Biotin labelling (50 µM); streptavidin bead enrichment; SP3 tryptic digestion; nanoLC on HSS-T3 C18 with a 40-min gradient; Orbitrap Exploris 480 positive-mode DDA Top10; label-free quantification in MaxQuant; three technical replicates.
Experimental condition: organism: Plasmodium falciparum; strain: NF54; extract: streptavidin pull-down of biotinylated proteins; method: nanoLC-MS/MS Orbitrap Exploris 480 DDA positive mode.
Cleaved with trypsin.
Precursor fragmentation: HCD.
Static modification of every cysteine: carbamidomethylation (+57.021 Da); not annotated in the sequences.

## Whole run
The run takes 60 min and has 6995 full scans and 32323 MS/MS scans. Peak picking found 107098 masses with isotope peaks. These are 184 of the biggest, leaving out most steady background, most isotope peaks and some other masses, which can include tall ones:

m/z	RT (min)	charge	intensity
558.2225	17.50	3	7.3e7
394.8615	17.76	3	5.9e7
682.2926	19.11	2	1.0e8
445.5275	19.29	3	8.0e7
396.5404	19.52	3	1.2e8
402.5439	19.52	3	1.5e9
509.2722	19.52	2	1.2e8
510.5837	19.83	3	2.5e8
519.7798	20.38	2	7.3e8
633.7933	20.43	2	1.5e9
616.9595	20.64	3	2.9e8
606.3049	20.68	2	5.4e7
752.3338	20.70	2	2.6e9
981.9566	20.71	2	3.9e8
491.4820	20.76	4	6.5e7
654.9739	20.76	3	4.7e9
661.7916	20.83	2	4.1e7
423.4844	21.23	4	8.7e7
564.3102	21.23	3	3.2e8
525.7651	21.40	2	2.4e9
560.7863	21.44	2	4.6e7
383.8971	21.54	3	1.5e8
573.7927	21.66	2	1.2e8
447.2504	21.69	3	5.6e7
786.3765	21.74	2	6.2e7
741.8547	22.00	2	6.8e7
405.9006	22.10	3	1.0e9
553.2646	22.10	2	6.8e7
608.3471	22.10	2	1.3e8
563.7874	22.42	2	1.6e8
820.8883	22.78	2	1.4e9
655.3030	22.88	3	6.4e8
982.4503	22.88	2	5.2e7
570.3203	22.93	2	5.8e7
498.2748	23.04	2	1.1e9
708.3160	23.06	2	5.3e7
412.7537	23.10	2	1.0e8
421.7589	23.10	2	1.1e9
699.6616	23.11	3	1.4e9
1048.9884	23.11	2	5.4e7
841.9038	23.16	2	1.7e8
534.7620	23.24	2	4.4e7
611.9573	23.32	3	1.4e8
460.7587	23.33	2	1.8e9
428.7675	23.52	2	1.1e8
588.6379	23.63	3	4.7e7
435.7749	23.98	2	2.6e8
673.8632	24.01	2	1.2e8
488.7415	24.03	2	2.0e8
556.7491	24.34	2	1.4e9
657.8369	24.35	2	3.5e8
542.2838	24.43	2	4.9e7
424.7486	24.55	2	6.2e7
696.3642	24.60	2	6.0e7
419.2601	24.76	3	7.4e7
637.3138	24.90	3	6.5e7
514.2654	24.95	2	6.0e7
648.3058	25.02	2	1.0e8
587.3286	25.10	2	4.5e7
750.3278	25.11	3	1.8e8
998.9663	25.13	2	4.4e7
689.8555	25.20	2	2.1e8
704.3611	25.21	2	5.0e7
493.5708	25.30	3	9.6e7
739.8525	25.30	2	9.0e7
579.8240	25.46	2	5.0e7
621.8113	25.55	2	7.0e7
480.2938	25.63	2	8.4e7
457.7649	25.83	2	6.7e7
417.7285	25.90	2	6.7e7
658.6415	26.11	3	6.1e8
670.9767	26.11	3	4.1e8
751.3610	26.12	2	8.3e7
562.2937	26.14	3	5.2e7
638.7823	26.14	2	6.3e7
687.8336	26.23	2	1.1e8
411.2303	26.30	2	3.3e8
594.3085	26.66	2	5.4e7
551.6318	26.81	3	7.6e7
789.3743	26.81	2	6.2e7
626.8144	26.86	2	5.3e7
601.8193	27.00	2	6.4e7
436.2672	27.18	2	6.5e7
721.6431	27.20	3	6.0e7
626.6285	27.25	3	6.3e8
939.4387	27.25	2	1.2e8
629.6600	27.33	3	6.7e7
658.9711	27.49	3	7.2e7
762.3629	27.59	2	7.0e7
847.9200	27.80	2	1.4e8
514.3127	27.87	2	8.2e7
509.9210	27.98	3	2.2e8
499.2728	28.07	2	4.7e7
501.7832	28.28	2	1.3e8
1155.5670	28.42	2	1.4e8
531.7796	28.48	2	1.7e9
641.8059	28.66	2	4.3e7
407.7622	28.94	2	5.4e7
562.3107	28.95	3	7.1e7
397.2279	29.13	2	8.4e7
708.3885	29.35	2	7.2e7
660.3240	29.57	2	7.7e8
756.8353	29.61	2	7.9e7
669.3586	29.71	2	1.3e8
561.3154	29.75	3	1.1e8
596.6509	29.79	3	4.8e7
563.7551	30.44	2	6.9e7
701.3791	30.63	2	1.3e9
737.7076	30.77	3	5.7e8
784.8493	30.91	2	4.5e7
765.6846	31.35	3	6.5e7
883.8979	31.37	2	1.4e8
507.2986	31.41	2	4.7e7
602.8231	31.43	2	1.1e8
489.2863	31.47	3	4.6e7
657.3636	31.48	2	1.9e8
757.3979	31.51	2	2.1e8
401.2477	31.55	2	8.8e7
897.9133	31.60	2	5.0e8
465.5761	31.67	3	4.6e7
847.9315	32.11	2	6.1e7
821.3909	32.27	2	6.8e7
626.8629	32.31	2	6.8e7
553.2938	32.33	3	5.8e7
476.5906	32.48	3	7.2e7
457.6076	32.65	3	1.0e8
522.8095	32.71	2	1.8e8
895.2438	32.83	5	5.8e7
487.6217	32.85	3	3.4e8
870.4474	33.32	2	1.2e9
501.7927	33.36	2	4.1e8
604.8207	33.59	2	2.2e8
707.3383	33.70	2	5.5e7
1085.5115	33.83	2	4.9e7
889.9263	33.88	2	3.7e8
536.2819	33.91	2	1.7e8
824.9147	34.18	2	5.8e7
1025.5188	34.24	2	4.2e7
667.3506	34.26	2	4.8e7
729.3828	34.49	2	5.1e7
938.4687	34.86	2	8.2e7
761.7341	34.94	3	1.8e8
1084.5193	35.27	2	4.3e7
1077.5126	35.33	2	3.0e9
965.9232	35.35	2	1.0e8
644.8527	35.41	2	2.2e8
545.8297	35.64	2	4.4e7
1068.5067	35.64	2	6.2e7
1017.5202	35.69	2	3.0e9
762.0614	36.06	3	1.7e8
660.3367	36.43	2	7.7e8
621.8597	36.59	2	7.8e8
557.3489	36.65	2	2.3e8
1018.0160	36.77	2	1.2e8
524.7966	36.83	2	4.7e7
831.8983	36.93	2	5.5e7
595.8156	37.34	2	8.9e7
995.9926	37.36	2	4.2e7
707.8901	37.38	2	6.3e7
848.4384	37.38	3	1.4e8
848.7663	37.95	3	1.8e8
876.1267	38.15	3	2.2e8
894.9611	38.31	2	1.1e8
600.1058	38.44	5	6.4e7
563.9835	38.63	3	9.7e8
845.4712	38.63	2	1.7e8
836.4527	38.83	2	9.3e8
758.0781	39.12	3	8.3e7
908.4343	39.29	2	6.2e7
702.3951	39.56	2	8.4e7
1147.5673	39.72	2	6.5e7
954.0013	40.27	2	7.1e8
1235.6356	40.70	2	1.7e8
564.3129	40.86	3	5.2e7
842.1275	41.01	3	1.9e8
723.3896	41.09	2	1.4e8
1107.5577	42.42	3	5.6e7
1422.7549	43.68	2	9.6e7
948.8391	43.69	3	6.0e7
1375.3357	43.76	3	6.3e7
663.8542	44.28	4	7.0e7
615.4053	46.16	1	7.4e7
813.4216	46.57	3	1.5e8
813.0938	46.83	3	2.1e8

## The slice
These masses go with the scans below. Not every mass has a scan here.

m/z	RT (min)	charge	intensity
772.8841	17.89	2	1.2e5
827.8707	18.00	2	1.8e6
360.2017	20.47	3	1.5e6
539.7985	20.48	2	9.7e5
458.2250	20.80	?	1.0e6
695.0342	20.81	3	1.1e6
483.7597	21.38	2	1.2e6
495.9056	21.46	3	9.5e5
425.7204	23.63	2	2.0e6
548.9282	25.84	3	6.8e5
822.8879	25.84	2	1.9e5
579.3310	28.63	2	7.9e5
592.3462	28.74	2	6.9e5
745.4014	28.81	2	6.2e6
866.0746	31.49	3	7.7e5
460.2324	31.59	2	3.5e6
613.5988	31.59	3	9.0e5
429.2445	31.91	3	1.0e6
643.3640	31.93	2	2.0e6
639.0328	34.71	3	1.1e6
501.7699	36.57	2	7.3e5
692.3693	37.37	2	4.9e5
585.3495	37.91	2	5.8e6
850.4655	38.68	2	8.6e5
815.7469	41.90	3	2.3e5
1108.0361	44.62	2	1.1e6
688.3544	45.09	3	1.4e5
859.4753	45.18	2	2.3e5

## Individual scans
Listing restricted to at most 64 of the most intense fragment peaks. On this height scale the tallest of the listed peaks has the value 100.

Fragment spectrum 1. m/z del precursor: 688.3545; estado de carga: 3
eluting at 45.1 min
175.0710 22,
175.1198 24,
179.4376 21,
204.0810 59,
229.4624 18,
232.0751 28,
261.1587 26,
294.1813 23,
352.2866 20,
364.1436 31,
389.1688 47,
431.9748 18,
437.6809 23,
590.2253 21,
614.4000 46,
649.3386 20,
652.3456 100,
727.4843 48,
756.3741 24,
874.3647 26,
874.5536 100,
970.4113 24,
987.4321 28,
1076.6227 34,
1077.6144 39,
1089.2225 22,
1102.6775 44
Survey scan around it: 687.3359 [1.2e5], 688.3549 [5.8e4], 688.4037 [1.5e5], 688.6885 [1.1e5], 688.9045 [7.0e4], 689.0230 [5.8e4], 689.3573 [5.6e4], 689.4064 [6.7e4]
Identified fragments: 204.0810 is a2 | 232.0751 is b2 | 261.1587 is y2 | 364.1436 is b7++ | 437.6809 is b8++ | 590.2253 is b6 | 652.3456 is y5 | 874.3647 is b8 | 987.4321 is b9 | 1076.6227 is y9
Candidate sequences:
1) CASGDVHFLPLTLPFFNK - 90%
Likely interfering peptide: SSVDLFLLNVIR, 2+, precursor 688.40. Ions: 175.0710 is b2 | 175.1198 is y1 | 389.1688 is b4 | 614.4000 is y5 | 727.4843 is y6 | 874.5536 is y7

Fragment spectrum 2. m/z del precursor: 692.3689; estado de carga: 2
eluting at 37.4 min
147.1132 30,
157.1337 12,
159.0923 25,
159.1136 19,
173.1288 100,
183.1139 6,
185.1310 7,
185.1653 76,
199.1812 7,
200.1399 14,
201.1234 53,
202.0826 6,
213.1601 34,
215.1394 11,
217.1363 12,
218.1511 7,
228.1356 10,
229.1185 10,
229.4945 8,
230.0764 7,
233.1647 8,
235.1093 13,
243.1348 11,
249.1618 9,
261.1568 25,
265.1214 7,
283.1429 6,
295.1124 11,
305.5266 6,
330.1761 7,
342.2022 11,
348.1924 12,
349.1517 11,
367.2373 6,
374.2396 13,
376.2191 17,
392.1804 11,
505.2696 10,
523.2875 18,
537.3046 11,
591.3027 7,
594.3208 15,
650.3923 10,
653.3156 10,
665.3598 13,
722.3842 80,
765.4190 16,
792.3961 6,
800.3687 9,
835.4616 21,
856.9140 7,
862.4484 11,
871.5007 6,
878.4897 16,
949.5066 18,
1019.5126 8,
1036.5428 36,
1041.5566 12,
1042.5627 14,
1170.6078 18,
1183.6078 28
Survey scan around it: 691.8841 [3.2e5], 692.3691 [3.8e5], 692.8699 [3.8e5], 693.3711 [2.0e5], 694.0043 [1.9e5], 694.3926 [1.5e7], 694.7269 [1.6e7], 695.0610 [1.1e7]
Identified fragments: 147.1132 is y1 | 173.1288 is a2 | 183.1139 is b2-H2O | 200.1399 is y2-H2O | 201.1234 is b2 | 202.0826 is internal-SN | 218.1511 is y2 | 228.1356 is internal-NL | 235.1093 is internal-FS | 330.1761 is b3-H2O | 348.1924 is b3 | 349.1517 is internal-FSN | 376.2191 is y4 | 505.2696 is y5-H2O | 523.2875 is y5 | 594.3208 is y6 | 665.3598 is y7 | 722.3842 is y8 | 835.4616 is y9 | 949.5066 is y10 | 1019.5126 is y11-NH3 | 1036.5428 is y11 | 1183.6078 is y12
Candidate sequences:
1) SIFSNLGAAFGTAK - 99%

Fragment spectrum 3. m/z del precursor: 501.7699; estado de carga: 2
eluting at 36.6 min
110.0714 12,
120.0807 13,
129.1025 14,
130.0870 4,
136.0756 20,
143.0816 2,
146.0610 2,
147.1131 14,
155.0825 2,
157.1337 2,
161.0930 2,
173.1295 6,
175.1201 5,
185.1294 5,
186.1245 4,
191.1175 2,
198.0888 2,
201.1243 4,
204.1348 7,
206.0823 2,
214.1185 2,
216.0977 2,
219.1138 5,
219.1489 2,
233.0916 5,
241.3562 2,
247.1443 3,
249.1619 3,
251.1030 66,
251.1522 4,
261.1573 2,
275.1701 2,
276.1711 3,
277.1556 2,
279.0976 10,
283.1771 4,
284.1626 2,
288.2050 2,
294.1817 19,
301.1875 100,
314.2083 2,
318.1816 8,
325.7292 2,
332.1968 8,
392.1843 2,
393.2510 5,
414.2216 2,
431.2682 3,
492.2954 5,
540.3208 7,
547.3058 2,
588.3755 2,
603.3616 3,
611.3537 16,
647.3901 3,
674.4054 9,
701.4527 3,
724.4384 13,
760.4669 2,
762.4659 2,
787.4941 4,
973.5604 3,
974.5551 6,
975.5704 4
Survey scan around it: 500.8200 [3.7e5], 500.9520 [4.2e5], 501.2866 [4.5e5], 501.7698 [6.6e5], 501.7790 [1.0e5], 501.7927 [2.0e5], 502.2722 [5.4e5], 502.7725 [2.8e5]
Identified fragments: 120.0807 is imm. F | 129.1025 is y1-H2O | 130.0870 is y1-NH3 | 136.0756 is imm. Y | 147.1131 is y1 | 251.1030 is a2 | 276.1711 is y2-H2O | 277.1556 is y2-NH3 | 279.0976 is b2 | 294.1817 is y2 | 318.1816 is internal-AFV | 332.1968 is internal-IAF | 392.1843 is b3 | 393.2510 is y3 | 431.2682 is internal-IAFV | 540.3208 is y4 | 611.3537 is y5 | 724.4384 is y6
Candidate sequences:
1) DYIAFVFK - 99%

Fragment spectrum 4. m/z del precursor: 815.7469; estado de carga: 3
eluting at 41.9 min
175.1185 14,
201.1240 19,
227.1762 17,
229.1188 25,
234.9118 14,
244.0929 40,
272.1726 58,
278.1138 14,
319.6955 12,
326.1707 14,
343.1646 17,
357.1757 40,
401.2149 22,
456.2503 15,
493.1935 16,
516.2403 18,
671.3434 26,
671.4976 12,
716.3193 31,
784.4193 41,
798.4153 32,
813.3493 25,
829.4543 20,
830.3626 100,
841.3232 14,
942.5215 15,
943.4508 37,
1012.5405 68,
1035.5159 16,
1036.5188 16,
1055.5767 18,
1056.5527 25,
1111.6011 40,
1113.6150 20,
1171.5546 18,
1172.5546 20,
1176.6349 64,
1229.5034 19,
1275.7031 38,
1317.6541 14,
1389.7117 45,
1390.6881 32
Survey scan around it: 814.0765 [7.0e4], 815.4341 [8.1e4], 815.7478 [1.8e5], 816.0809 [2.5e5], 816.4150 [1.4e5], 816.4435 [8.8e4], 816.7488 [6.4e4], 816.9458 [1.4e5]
Identified fragments: 175.1185 is y1 | 201.1240 is internal-DL-CO | 227.1762 is internal-IL | 229.1188 is internal-DL | 272.1726 is y2 | 343.1646 is internal-NDL | 401.2149 is y3 | 493.1935 is internal-DVYD | 516.2403 is y4 | 671.3434 is b6 | 716.3193 is y6 | 784.4193 is b7 | 813.3493 is y7-NH3 | 830.3626 is y7 | 943.4508 is y8 | 1012.5405 is b9 | 1056.5527 is y9 | 1111.6011 is b10 | 1171.5546 is y10 | 1172.5546 is y10 M+1 | 1389.7117 is b12
Candidate sequences:
1) KANDLEILDVYDLINAEDEPR - 99%
Likely interfering peptide: NEIVYALNILENAR, 2+, precursor 816.45. Ions: 244.0929 is b2 | 357.1757 is b3 | 829.4543 is y7 | 1176.6349 is y10 | 1275.7031 is y11

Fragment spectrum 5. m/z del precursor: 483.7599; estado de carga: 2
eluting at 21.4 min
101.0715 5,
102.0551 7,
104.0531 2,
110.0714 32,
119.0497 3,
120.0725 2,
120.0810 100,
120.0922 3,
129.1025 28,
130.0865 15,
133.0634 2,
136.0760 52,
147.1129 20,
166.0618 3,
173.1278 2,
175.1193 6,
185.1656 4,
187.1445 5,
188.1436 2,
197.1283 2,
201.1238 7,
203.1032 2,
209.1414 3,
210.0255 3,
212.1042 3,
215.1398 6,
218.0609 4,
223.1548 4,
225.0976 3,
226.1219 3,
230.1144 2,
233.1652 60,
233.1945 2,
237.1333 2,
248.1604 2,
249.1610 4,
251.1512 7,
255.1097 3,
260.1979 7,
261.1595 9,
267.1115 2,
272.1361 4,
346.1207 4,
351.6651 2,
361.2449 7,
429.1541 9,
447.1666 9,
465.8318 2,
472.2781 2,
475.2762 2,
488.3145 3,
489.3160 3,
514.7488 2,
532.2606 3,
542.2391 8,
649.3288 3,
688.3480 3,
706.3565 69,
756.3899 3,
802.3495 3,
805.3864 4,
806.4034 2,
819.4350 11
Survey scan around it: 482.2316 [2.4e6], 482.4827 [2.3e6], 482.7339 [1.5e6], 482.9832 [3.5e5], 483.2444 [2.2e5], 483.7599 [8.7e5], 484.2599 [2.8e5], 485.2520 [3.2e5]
Identified fragments: 101.0715 is imm. Q | 120.0810 is imm. F | 129.1025 is y1-H2O | 130.0865 is y1-NH3 | 147.1129 is y1 | 187.1445 is internal-TI-CO | 197.1283 is internal-TI-H2O | 212.1042 is internal-QT-H2O | 215.1398 is internal-TI | 218.0609 is internal-GC | 230.1144 is internal-QT | 233.1652 is a2 | 260.1979 is y2 | 261.1595 is b2 | 346.1207 is internal-GCQ | 361.2449 is y3 | 447.1666 is internal-GCQT | 472.2781 is y4-NH3 | 649.3288 is y5 | 688.3480 is y6-H2O | 706.3565 is y6 | 819.4350 is y7
Candidate sequences:
1) FIGCQTIK - 99%

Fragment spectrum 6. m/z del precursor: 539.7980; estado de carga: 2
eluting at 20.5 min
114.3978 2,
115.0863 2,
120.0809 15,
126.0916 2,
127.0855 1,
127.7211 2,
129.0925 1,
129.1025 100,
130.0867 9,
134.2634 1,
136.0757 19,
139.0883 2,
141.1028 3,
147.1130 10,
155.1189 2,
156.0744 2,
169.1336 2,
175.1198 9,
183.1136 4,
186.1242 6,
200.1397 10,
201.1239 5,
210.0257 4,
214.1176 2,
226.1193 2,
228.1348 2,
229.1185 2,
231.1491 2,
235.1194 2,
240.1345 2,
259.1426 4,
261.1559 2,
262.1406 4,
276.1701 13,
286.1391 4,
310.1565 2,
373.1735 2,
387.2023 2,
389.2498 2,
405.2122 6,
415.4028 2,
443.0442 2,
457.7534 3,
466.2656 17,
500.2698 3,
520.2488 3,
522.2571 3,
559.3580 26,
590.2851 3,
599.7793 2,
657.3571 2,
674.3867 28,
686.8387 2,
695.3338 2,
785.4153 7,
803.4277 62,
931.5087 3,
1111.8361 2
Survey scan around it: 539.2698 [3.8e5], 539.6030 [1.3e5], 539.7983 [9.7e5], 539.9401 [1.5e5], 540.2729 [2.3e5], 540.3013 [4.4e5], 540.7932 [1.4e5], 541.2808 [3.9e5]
Identified fragments: 120.0809 is imm. F | 175.1198 is y1 | 259.1426 is b2-NH3 | 276.1701 is b2 | 286.1391 is internal-N(deam)GL | 373.1735 is internal-KEN(deam) | 387.2023 is b3-H2O | 389.2498 is y3 | 405.2122 is b3 | 457.7534 is y8-NH3++ | 466.2656 is y8++ | 520.2488 is b4 | 559.3580 is y5 | 657.3571 is y6-NH3 | 674.3867 is y6 | 785.4153 is b7-H2O | 803.4277 is b7 | 931.5087 is y8
Candidate sequences:
1) FKEN(deam)GLITR - 99%

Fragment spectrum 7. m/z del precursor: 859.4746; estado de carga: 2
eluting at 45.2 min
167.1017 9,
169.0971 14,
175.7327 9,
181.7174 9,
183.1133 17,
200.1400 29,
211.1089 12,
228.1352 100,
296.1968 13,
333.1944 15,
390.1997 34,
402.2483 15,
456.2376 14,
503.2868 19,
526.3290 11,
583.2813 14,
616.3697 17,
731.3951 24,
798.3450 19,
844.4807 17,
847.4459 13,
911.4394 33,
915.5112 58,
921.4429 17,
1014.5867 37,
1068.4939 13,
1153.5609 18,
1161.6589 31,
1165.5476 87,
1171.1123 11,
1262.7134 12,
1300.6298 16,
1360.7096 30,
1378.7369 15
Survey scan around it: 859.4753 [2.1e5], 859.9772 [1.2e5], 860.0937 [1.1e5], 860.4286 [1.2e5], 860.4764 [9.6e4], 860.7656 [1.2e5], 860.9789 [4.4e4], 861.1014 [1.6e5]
Identified fragments: 200.1400 is a2 | 211.1089 is b2-NH3 | 228.1352 is b2 | 390.1997 is y3 | 503.2868 is y4 | 616.3697 is y5 | 731.3951 is y6 | 844.4807 is y7 | 915.5112 is y8 | 1014.5867 is y9 | 1161.6589 is y10 | 1262.7134 is y11 | 1360.7096 is y12-NH3
Candidate sequences:
1) LNIDTFVALDLLNEK - 99%
Likely interfering peptide: FHGDLNNILEFIPFSESTDLNR, 3+, precursor 860.10. Ions: 402.2483 is y3 | 911.4394 is b8 | 1068.4939 is y9 | 1153.5609 is b10 | 1165.5476 is y10 | 1300.6298 is b11

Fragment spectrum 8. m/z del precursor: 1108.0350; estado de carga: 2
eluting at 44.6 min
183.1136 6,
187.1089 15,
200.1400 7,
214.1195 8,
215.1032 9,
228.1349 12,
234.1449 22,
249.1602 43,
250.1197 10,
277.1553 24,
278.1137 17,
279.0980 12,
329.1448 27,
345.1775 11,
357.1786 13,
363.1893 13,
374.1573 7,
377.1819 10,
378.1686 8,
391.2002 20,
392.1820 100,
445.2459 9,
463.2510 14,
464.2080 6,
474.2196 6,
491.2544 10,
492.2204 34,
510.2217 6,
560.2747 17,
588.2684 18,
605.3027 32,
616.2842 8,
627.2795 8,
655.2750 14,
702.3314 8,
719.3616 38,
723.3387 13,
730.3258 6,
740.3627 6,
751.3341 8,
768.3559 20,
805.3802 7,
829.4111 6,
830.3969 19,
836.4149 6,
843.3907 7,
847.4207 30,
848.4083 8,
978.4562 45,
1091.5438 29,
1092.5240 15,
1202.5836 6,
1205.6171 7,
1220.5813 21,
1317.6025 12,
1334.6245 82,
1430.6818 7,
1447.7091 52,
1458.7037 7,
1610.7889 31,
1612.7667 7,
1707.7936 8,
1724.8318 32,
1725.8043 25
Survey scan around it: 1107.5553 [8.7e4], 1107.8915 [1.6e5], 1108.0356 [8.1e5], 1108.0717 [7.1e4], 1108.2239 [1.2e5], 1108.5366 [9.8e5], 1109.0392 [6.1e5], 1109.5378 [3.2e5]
Identified fragments: 187.1089 is internal-DV-CO | 200.1400 is internal-IN-CO | 214.1195 is internal-VN | 215.1032 is internal-DV | 228.1349 is internal-IN | 234.1449 is y2 | 249.1602 is a2 | 250.1197 is internal-NY-CO | 277.1553 is b2 | 278.1137 is internal-NY | 279.0980 is internal-YD | 329.1448 is internal-DVN | 345.1775 is y3-H2O | 357.1786 is internal-INE | 363.1893 is y3 | 377.1819 is internal-VNY | 378.1686 is internal-YDV | 391.2002 is internal-NYI | 392.1820 is b3 | 474.2196 is y4-H2O | 491.2544 is b4 | 492.2204 is y4 | 588.2684 is b5-NH3 | 605.3027 is b5 | 702.3314 is y6-NH3 | 719.3616 is y6 | 740.3627 is a6 | 751.3341 is b6-NH3 | 768.3559 is b6 | 829.4111 is y7-H2O | 830.3969 is y7-NH3 | 847.4207 is y7 | 978.4562 is y8 | 1091.5438 is y9 | 1202.5836 is y10-H2O | 1220.5813 is y10 | 1317.6025 is y11-NH3 | 1334.6245 is y11 | 1430.6818 is y12-NH3 | 1447.7091 is y12 | 1610.7889 is y13 | 1707.7936 is y14-NH3 | 1724.8318 is y14
Candidate sequences:
1) IYDVNYINELMQNLEESK - 99%

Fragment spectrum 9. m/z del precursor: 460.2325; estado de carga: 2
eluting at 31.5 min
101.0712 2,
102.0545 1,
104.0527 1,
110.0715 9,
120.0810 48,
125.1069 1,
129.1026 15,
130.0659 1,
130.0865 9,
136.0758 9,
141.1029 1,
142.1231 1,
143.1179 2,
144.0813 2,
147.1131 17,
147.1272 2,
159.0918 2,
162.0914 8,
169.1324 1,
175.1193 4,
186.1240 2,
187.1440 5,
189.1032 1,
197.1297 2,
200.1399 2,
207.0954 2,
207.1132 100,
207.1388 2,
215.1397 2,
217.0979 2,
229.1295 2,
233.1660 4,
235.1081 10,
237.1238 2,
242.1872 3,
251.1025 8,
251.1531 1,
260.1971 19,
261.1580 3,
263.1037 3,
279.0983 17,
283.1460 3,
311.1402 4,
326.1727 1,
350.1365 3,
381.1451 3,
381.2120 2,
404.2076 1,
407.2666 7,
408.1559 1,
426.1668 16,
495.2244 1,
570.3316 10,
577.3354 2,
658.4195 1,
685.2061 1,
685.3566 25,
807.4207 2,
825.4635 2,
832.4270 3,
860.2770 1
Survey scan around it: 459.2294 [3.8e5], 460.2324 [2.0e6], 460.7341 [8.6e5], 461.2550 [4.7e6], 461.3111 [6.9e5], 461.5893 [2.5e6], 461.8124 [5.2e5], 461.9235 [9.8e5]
Identified fragments: 120.0810 is imm. F | 129.1026 is y1-H2O | 130.0865 is y1-NH3 | 136.0758 is imm. Y | 147.1131 is y1 | 207.1132 is a2 | 217.0979 is b2-H2O | 233.1660 is internal-FL-CO | 235.1081 is b2 | 242.1872 is y2-H2O | 251.1025 is internal-DY-CO | 260.1971 is y2 | 261.1580 is internal-FL | 263.1037 is internal-FD | 279.0983 is internal-DY | 283.1460 is internal-YF-CO | 311.1402 is internal-YF | 350.1365 is b3 | 407.2666 is y3 | 426.1668 is internal-FDY | 570.3316 is y4 | 685.3566 is y5 | 832.4270 is y6
Candidate sequences:
1) SFDYFLK - 99%

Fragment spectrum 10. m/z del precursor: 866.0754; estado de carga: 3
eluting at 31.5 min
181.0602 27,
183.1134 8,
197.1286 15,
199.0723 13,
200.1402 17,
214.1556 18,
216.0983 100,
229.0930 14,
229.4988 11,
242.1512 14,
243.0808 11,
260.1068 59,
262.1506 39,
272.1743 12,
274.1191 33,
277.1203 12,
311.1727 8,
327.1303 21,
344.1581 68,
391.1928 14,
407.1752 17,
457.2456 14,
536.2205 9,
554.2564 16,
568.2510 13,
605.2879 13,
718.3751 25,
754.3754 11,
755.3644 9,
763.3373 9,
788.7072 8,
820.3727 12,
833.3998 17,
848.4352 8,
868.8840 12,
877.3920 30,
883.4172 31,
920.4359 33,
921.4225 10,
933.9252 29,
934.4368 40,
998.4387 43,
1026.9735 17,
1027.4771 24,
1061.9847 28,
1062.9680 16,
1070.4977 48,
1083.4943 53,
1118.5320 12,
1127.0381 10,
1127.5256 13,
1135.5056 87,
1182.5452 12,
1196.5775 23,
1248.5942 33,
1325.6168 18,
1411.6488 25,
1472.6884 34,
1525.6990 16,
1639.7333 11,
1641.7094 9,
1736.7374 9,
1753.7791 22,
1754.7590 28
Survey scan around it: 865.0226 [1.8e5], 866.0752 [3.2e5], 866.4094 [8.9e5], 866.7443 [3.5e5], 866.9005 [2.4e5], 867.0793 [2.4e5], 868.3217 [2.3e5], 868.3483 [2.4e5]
Identified fragments: 199.0723 is b2-NH3 | 214.1556 is internal-QI-CO | 216.0983 is b2 | 229.0930 is internal-NN | 242.1512 is internal-QI | 262.1506 is y2 | 274.1191 is internal-SW | 327.1303 is b3-NH3 | 344.1581 is b3 | 391.1928 is y3 | 457.2456 is b4 | 554.2564 is y4 | 568.2510 is y9++ | 754.3754 is y6 | 763.3373 is y12++ | 820.3727 is y13++ | 868.8840 is y14-NH3++ | 877.3920 is y14++ | 883.4172 is y7 | 933.9252 is y15++ | 998.4387 is y8 | 1026.9735 is y16++ | 1027.4771 is y16++ M+1 | 1061.9847 is y17-NH3++ | 1070.4977 is y17++ | 1118.5320 is y18-NH3++ | 1127.0381 is y18++ | 1135.5056 is y9 | 1182.5452 is y19-NH3++ | 1248.5942 is y10 | 1411.6488 is y11 | 1525.6990 is y12 | 1639.7333 is y13 | 1736.7374 is y14-NH3 | 1753.7791 is y14
Candidate sequences:
1) SQQISWINNNYIHDESLYESR - 99%
Likely interfering peptide: MQFELYSDLNSEQK, 2+, precursor 866.40. Ions: 260.1068 is b2 | 407.1752 is b3 | 536.2205 is b4 | 605.2879 is y5 | 718.3751 is y6 | 833.3998 is y7 | 920.4359 is y8 | 1083.4943 is y9 | 1196.5775 is y10 | 1325.6168 is y11 | 1472.6884 is y12

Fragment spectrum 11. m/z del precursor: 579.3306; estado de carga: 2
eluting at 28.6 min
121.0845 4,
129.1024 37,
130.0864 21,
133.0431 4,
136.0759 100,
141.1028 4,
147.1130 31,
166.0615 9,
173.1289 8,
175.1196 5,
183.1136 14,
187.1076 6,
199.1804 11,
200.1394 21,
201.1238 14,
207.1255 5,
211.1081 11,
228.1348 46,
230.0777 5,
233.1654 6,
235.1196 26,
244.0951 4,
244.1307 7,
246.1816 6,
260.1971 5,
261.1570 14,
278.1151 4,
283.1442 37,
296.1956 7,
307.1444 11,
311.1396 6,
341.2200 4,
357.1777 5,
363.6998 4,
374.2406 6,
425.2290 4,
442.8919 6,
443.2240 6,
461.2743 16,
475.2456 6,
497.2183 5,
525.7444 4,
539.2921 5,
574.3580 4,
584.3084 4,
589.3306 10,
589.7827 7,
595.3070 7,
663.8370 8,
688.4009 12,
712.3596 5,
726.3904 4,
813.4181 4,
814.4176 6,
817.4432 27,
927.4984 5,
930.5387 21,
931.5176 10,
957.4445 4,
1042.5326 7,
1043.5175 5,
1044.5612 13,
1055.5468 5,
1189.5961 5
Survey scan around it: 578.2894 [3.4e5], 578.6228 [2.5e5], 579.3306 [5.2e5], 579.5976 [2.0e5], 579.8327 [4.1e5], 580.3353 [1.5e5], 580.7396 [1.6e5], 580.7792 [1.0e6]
Identified fragments: 129.1024 is y1-H2O | 130.0864 is y1-NH3 | 147.1130 is y1 | 200.1394 is a2 | 211.1081 is b2-NH3 | 228.1348 is b2 | 244.1307 is y2-NH3 | 261.1570 is y2 | 341.2200 is b3 | 357.1777 is internal-NIE | 374.2406 is y3 | 461.2743 is y4 | 574.3580 is y5 | 584.3084 is b5 | 688.4009 is y6 | 817.4432 is y7 | 930.5387 is y8 | 1044.5612 is y9
Candidate sequences:
1) INIENISLNK - 99%

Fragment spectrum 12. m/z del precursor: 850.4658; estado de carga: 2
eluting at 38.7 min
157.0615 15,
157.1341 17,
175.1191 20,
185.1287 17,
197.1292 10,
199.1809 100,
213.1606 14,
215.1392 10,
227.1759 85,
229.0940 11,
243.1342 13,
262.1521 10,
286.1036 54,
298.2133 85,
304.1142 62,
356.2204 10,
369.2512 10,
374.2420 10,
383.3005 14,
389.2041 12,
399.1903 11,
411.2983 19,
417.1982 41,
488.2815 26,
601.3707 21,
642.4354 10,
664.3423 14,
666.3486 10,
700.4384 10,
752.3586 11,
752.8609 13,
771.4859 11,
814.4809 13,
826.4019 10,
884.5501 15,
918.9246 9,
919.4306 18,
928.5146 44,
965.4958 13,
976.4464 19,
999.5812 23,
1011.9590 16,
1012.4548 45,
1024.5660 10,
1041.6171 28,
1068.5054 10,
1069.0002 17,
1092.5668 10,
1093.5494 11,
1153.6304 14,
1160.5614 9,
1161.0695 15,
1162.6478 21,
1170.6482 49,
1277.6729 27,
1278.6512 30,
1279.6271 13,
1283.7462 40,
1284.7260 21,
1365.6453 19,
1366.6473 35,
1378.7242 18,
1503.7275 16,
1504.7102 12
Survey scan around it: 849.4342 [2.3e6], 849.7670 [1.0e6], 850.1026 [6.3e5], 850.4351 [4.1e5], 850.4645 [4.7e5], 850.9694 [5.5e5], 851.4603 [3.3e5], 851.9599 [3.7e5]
Identified fragments: 157.0615 is b2-H2O | 286.1036 is b3-H2O | 304.1142 is b3 | 356.2204 is internal-EII | 374.2420 is y3 | 389.2041 is a4 | 399.1903 is b4-H2O | 417.1982 is b4 | 488.2815 is y4 | 601.3707 is y5 | 700.4384 is y6 | 814.4809 is y7 | 928.5146 is y8 | 1024.5660 is y9-NH3 | 1041.6171 is y9 | 1153.6304 is y10-NH3 | 1170.6482 is y10 | 1283.7462 is y11
Candidate sequences:
1) SSEIIELNNVINNLK - 99%

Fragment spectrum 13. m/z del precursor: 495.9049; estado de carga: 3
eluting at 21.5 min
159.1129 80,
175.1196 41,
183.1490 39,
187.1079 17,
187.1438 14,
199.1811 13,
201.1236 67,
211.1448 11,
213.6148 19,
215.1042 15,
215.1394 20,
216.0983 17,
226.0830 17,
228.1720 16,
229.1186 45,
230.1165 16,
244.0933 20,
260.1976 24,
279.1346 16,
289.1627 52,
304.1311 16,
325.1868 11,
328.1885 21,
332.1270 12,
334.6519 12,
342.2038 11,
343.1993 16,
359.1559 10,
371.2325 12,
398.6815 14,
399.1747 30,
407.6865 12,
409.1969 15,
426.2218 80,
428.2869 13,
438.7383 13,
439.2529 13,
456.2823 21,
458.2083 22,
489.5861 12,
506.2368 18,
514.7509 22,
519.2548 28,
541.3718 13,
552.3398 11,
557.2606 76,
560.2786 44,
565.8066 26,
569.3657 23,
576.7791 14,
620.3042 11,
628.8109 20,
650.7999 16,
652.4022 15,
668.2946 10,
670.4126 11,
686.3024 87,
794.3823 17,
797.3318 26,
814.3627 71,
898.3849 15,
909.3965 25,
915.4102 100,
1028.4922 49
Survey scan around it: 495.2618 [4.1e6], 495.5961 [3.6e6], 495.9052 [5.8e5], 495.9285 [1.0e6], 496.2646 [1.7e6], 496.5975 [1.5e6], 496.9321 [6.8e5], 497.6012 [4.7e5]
Identified fragments: 159.1129 is a2 | 175.1196 is y1 | 187.1079 is b2 | 519.2548 is y4 | 560.2786 is b5-NH3 | 794.3823 is y6
Candidate sequences:
1) SVFDKDFQESQR - 99%
Likely interfering peptide: KVDILTQEMHNR, 3+, precursor 495.26. Ions: 228.1720 is b2 | 289.1627 is y2 | 343.1993 is b3 | 426.2218 is y3 | 456.2823 is b4 | 557.2606 is y4 | 569.3657 is b5 | 670.4126 is b6 | 686.3024 is y5 | 814.3627 is y6 | 915.4102 is y7 | 1028.4922 is y8

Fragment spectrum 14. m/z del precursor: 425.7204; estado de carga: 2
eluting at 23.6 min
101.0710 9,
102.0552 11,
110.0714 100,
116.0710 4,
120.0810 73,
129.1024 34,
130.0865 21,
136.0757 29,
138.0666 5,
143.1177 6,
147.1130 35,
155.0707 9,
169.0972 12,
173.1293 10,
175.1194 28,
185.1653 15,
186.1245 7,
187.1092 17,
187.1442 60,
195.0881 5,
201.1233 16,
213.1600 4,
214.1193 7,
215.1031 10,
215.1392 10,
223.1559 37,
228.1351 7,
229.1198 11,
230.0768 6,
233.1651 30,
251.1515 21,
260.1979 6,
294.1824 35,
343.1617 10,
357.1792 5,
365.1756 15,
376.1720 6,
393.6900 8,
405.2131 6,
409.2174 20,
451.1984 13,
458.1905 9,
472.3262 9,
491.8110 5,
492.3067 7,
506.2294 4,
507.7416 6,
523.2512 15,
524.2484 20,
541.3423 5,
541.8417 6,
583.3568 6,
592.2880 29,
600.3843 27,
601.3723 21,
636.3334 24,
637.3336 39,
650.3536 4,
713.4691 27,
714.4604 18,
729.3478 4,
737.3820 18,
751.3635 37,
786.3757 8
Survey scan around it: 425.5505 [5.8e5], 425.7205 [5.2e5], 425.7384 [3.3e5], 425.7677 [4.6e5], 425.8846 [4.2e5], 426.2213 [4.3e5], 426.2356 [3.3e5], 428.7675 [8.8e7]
Identified fragments: 120.0810 is imm. F | 129.1024 is y1-H2O | 130.0865 is y1-NH3 | 147.1130 is y1 | 187.1092 is a2 | 215.1031 is b2 | 294.1824 is y2 | 343.1617 is internal-DIN | 458.1905 is internal-DIND | 506.2294 is y4-NH3 | 523.2512 is y4 | 636.3334 is y5 | 751.3635 is y6
Candidate sequences:
1) VDINDFK - 98%

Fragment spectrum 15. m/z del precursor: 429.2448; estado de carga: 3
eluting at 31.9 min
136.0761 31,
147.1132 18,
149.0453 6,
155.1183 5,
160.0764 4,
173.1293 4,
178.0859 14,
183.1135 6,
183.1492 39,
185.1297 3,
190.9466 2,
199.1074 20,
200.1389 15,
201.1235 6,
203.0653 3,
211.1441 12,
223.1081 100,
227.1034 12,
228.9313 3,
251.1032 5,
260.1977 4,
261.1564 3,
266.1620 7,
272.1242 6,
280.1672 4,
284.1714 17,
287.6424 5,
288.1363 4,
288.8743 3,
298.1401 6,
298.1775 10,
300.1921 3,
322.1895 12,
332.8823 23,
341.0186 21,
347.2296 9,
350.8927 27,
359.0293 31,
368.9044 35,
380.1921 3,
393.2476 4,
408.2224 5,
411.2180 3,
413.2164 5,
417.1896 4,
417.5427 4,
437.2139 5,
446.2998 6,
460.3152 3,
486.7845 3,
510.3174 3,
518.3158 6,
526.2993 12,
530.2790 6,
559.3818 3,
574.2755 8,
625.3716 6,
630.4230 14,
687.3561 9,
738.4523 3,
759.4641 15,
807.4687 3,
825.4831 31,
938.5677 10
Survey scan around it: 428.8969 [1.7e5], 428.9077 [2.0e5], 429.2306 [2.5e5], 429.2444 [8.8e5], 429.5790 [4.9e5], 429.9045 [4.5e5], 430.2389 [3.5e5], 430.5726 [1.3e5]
Identified fragments: 136.0761 is imm. Y | 147.1132 is y1 | 223.1081 is a2 | 251.1032 is b2 | 266.1620 is y2-H2O | 280.1672 is internal-PLS-H2O | 284.1714 is y2 | 298.1775 is internal-PLS | 300.1921 is internal-SLV | 380.1921 is internal-LEH | 413.2164 is y3 | 518.3158 is y9++ | 526.2993 is y4 | 625.3716 is y5 | 738.4523 is y6 | 807.4687 is y7-H2O | 825.4831 is y7 | 938.5677 is y8
Candidate sequences:
1) SYPLSLVLEHK - 99%

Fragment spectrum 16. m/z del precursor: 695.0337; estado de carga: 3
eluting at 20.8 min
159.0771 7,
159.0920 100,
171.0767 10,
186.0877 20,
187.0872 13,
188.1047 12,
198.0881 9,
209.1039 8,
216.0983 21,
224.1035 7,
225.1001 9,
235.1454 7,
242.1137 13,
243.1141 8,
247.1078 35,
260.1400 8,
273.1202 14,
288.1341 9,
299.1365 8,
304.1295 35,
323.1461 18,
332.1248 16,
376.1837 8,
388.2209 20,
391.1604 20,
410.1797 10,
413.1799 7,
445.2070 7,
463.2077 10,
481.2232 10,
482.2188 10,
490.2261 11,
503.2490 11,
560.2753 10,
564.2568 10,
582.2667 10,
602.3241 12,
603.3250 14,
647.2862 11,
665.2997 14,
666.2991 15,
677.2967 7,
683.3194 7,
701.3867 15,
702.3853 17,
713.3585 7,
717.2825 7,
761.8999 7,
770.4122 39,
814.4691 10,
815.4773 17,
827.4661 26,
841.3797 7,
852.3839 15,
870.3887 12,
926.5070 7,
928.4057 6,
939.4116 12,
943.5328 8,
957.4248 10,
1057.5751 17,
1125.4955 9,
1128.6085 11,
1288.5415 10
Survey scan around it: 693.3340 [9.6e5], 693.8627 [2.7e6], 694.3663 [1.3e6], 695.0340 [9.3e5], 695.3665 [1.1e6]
Identified fragments: 188.1047 is a2 | 198.0881 is b2-H2O | 216.0983 is b2 | 376.1837 is y3 | 413.1799 is b4-H2O | 713.3585 is y13-NH3++ | 761.8999 is y14-NH3++ | 770.4122 is y14++ | 827.4661 is y7
Candidate sequences:
1) NTNTLPSNASQKPIQINDK - 60%

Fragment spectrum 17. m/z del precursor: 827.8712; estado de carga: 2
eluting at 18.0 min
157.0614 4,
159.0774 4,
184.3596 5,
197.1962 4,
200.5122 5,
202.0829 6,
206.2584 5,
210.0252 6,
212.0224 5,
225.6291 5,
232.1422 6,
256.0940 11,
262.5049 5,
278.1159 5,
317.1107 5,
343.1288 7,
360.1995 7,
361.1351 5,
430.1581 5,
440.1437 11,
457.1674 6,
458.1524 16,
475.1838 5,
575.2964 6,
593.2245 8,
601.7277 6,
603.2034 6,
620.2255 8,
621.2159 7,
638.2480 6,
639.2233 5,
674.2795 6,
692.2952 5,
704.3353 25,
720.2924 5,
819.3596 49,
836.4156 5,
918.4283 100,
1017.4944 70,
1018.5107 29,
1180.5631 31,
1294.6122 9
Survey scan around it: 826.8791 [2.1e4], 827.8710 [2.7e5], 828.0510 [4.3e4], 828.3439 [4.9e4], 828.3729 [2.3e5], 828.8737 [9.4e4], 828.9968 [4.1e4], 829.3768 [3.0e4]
Identified fragments: 159.0774 is b2 | 202.0829 is internal-SN | 232.1422 is y2 | 256.0940 is b3-H2O | 278.1159 is internal-NY | 317.1107 is internal-DSN | 343.1288 is b4-H2O | 360.1995 is y3 | 361.1351 is b4 | 457.1674 is b5-H2O | 458.1524 is b5-NH3 | 475.1838 is b5 | 575.2964 is y5 | 620.2255 is b6-H2O | 621.2159 is b6-NH3 | 638.2480 is b6 | 704.3353 is y6 | 720.2924 is b7-NH3 | 819.3596 is y7 | 918.4283 is y8 | 1017.4944 is y9 | 1180.5631 is y10 | 1294.6122 is y11
Candidate sequences:
1) GTDSNYVVDENTQGR - 99%

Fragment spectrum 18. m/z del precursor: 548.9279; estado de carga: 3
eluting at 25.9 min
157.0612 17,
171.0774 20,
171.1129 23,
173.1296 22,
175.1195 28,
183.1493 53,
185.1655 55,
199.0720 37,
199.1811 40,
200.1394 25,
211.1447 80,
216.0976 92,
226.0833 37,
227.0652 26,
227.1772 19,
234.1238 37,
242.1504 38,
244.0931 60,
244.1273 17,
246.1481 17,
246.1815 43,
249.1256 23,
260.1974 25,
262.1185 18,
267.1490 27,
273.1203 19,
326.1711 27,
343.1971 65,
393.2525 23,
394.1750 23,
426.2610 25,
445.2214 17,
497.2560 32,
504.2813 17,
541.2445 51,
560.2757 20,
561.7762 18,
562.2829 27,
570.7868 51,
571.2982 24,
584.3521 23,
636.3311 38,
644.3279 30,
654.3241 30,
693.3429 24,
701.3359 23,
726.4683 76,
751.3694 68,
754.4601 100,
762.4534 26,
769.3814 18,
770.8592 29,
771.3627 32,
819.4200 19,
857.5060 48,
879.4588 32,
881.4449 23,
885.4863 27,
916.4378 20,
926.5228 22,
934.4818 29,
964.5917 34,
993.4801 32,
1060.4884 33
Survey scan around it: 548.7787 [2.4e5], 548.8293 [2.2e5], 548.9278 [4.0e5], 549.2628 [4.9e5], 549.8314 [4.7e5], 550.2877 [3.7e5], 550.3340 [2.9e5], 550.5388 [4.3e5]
Identified fragments: 216.0976 is a2 | 226.0833 is b2-H2O | 227.0652 is b2-NH3 | 244.0931 is b2 | 246.1815 is y2 | 393.2525 is y3 | 497.2560 is y8++ | 504.2813 is y4-NH3 | 561.7762 is y9-H2O++ | 562.2829 is y9-NH3++ | 570.7868 is y9++ | 636.3311 is y5 | 644.3279 is y10++ | 701.3359 is y11++ | 751.3694 is y6 | 879.4588 is y7
Candidate sequences:
1) NENFFNKDDQFVK - 99%

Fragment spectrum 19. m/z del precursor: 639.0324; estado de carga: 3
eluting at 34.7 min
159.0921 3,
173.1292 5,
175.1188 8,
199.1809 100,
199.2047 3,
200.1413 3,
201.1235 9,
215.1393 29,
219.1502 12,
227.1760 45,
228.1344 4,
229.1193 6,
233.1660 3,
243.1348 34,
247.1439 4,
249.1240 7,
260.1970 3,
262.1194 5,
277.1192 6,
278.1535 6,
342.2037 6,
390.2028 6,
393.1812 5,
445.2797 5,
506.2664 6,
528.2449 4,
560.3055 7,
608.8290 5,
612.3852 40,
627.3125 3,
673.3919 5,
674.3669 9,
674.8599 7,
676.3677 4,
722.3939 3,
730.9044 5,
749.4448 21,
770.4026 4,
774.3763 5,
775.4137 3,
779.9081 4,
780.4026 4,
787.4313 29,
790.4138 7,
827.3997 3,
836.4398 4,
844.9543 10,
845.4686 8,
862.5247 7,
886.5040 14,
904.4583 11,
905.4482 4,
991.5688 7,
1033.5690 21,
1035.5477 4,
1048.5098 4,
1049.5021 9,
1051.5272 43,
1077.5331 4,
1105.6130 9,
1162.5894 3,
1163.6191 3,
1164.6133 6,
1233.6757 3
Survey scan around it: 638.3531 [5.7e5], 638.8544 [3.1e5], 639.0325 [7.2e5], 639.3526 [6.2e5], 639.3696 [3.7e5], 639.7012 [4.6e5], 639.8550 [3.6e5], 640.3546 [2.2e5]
Identified fragments: 175.1188 is y1 | 199.1809 is a2 | 200.1413 is internal-LN-CO | 201.1235 is internal-LD-CO | 215.1393 is internal-EI-CO | 227.1760 is b2 | 228.1344 is internal-LN | 229.1193 is internal-LD | 243.1348 is internal-EI | 342.2037 is internal-LLD | 608.8290 is y10-NH3++ | 612.3852 is y5 | 674.3669 is y11++ | 722.3939 is y12-NH3++ | 730.9044 is y12++ | 749.4448 is y6 | 779.9081 is y13-NH3++ | 780.4026 is y13-NH3++ M+1 | 836.4398 is y14-NH3++ | 844.9543 is y14++ | 862.5247 is y7 | 991.5688 is y8 | 1035.5477 is b9-H2O | 1105.6130 is y9 | 1233.6757 is y10
Candidate sequences:
1) ILLDLNQNEIHPNILR - 99%
Likely interfering peptide: IIFNNGLIDMK, 2+, precursor 639.35. Ions: 278.1535 is y2 | 393.1812 is y3 | 506.2664 is y4 | 676.3677 is y6 | 790.4138 is y7 | 904.4583 is y8 | 1051.5272 is y9 | 1164.6133 is y10

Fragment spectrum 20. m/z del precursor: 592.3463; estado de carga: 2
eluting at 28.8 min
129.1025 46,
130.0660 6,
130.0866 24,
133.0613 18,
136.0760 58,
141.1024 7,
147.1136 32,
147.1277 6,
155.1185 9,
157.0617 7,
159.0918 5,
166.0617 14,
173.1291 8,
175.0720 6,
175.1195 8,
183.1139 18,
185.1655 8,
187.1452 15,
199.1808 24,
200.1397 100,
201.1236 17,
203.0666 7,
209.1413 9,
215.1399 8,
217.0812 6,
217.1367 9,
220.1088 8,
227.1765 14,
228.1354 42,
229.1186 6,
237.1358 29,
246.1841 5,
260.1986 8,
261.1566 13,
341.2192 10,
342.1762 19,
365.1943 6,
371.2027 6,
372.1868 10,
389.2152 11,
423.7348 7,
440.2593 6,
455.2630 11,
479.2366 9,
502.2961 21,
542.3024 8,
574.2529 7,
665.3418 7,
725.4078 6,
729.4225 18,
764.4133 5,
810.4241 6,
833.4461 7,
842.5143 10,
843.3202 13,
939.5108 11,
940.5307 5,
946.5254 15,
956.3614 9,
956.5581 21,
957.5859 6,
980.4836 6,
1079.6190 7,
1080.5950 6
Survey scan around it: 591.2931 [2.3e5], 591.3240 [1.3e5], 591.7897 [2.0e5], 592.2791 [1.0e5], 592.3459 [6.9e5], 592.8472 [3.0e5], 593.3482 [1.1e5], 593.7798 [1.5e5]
Identified fragments: 129.1025 is y1-H2O | 130.0866 is y1-NH3 | 147.1136 is y1 | 200.1397 is a2 | 228.1354 is b2 | 261.1566 is y2 | 341.2192 is internal-INI | 342.1762 is b3 | 371.2027 is y3-H2O | 372.1868 is y3-NH3 | 389.2152 is y3 | 455.2630 is b4 | 502.2961 is y4 | 729.4225 is y6 | 842.5143 is y7 | 956.5581 is y8
Candidate sequences:
1) NININIIQNK - 99%

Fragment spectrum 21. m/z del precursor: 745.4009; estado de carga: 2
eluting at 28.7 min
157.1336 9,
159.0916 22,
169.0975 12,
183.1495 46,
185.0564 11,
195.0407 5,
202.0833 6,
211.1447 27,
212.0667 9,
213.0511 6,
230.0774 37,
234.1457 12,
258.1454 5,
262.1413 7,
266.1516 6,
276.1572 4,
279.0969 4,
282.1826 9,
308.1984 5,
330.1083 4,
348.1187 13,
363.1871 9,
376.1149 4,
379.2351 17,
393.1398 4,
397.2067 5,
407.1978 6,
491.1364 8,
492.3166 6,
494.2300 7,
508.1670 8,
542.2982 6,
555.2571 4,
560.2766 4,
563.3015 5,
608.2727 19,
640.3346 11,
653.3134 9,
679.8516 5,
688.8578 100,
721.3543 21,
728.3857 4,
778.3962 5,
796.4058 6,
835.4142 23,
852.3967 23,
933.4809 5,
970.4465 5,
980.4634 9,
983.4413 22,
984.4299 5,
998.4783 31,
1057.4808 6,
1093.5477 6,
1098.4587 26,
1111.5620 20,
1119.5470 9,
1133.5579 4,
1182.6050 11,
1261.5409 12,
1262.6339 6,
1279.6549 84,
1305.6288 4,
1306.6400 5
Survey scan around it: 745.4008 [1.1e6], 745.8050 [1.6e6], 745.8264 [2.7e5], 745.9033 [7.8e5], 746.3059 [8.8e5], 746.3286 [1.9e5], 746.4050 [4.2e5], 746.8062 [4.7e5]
Identified fragments: 169.0975 is internal-PA | 183.1495 is a2 | 202.0833 is internal-NS | 211.1447 is b2 | 262.1413 is y2 | 266.1516 is internal-PPA | 282.1826 is internal-PAL | 308.1984 is b3 | 363.1871 is y3 | 379.2351 is b4 | 492.3166 is b5 | 542.2982 is internal-PPALY | 563.3015 is y5 | 640.3346 is y12++ | 679.8516 is y13-H2O++ | 688.8578 is y13++ | 778.3962 is y7 | 835.4142 is y8 | 980.4634 is y9-H2O | 998.4783 is y9 | 1093.5477 is y10-H2O | 1111.5620 is y10 | 1182.6050 is y11 | 1262.6339 is y12-NH3 | 1279.6549 is y12
Candidate sequences:
1) LPPALYGTNSLTDK - 99%
Likely interfering peptide: DNYDMMINSMEK, 2+, precursor 745.80. Ions: 230.0774 is b2 | 276.1572 is y2 | 393.1398 is b3 | 407.1978 is y3 | 494.2300 is y4 | 508.1670 is b4 | 608.2727 is y5 | 721.3543 is y6 | 852.3967 is y7 | 983.4413 is y8 | 1098.4587 is y9

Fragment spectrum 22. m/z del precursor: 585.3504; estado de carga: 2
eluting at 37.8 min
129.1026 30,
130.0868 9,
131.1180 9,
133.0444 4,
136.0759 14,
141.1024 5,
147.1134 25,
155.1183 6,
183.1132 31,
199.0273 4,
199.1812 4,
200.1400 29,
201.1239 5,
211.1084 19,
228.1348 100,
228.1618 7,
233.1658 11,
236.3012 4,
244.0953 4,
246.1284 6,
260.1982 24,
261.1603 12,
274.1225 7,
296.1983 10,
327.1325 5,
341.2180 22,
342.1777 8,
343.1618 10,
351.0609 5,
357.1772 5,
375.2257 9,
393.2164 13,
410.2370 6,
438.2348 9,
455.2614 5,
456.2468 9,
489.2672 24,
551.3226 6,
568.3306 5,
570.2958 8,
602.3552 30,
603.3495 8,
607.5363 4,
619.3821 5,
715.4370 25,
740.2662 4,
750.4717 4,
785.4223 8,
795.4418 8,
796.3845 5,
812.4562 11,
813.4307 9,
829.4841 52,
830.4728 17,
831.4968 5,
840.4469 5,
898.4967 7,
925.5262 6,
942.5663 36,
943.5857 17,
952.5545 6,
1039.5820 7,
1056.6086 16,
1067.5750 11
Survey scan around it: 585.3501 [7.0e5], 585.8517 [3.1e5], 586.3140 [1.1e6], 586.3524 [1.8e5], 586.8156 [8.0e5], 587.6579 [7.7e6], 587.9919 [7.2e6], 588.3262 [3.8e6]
Identified fragments: 129.1026 is y1-H2O | 130.0868 is y1-NH3 | 147.1134 is y1 | 200.1400 is a2 | 211.1084 is b2-NH3 | 228.1348 is b2 | 260.1982 is y2 | 341.2180 is b3 | 342.1777 is internal-NLN | 343.1618 is internal-LND | 375.2257 is y3 | 438.2348 is b4-NH3 | 455.2614 is b4 | 456.2468 is internal-LLND | 489.2672 is y4 | 551.3226 is b5-NH3 | 602.3552 is y5 | 715.4370 is y6 | 812.4562 is y7-NH3 | 829.4841 is y7 | 942.5663 is y8 | 1039.5820 is y9-NH3 | 1056.6086 is y9
Candidate sequences:
1) LNLNLLNDLK - 99%

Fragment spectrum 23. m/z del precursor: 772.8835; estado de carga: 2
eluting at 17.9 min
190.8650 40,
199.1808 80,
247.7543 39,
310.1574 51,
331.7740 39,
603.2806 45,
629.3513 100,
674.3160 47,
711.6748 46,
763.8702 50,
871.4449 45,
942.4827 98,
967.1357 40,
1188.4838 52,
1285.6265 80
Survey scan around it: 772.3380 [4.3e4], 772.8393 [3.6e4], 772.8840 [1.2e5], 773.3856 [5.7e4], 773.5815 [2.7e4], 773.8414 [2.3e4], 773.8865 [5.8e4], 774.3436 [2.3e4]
Identified fragments: 603.2806 is b5 | 629.3513 is y4 | 674.3160 is b6 | 763.8702 is p-H2O++ | 871.4449 is y6 | 942.4827 is y7 | 1285.6265 is y10
Candidate sequences:
1) KMDEVANQGK(bio)AK - 35%
2) KMDEVANQGKAK(bio) - 5%
These differ only in where the modification sits.

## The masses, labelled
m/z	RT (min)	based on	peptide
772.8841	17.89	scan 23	KMDEVANQGK(bio)AK (only a guess)
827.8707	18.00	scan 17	GTDSNYVVDENTQGR
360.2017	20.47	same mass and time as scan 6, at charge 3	FKEN(deam)GLITR
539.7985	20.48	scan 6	FKEN(deam)GLITR
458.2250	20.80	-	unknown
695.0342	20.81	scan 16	NTNTLPSNASQKPIQINDK (uncertain)
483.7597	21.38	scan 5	FIGCQTIK
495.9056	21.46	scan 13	SVFDKDFQESQR
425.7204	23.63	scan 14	VDINDFK
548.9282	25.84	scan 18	NENFFNKDDQFVK
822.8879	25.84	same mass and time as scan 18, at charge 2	NENFFNKDDQFVK
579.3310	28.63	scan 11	INIENISLNK
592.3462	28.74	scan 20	NININIIQNK
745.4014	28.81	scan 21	LPPALYGTNSLTDK
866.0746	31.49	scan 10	SQQISWINNNYIHDESLYESR
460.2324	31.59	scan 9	SFDYFLK
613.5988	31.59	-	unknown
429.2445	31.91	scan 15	SYPLSLVLEHK
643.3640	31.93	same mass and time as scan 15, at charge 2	SYPLSLVLEHK
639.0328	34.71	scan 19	ILLDLNQNEIHPNILR
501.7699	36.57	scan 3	DYIAFVFK
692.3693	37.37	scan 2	SIFSNLGAAFGTAK
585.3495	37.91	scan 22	LNLNLLNDLK
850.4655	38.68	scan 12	SSEIIELNNVINNLK
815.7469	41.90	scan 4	KANDLEILDVYDLINAEDEPR
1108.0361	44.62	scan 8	IYDVNYINELMQNLEESK
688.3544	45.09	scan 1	CASGDVHFLPLTLPFFNK
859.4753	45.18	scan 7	LNIDTFVALDLLNEK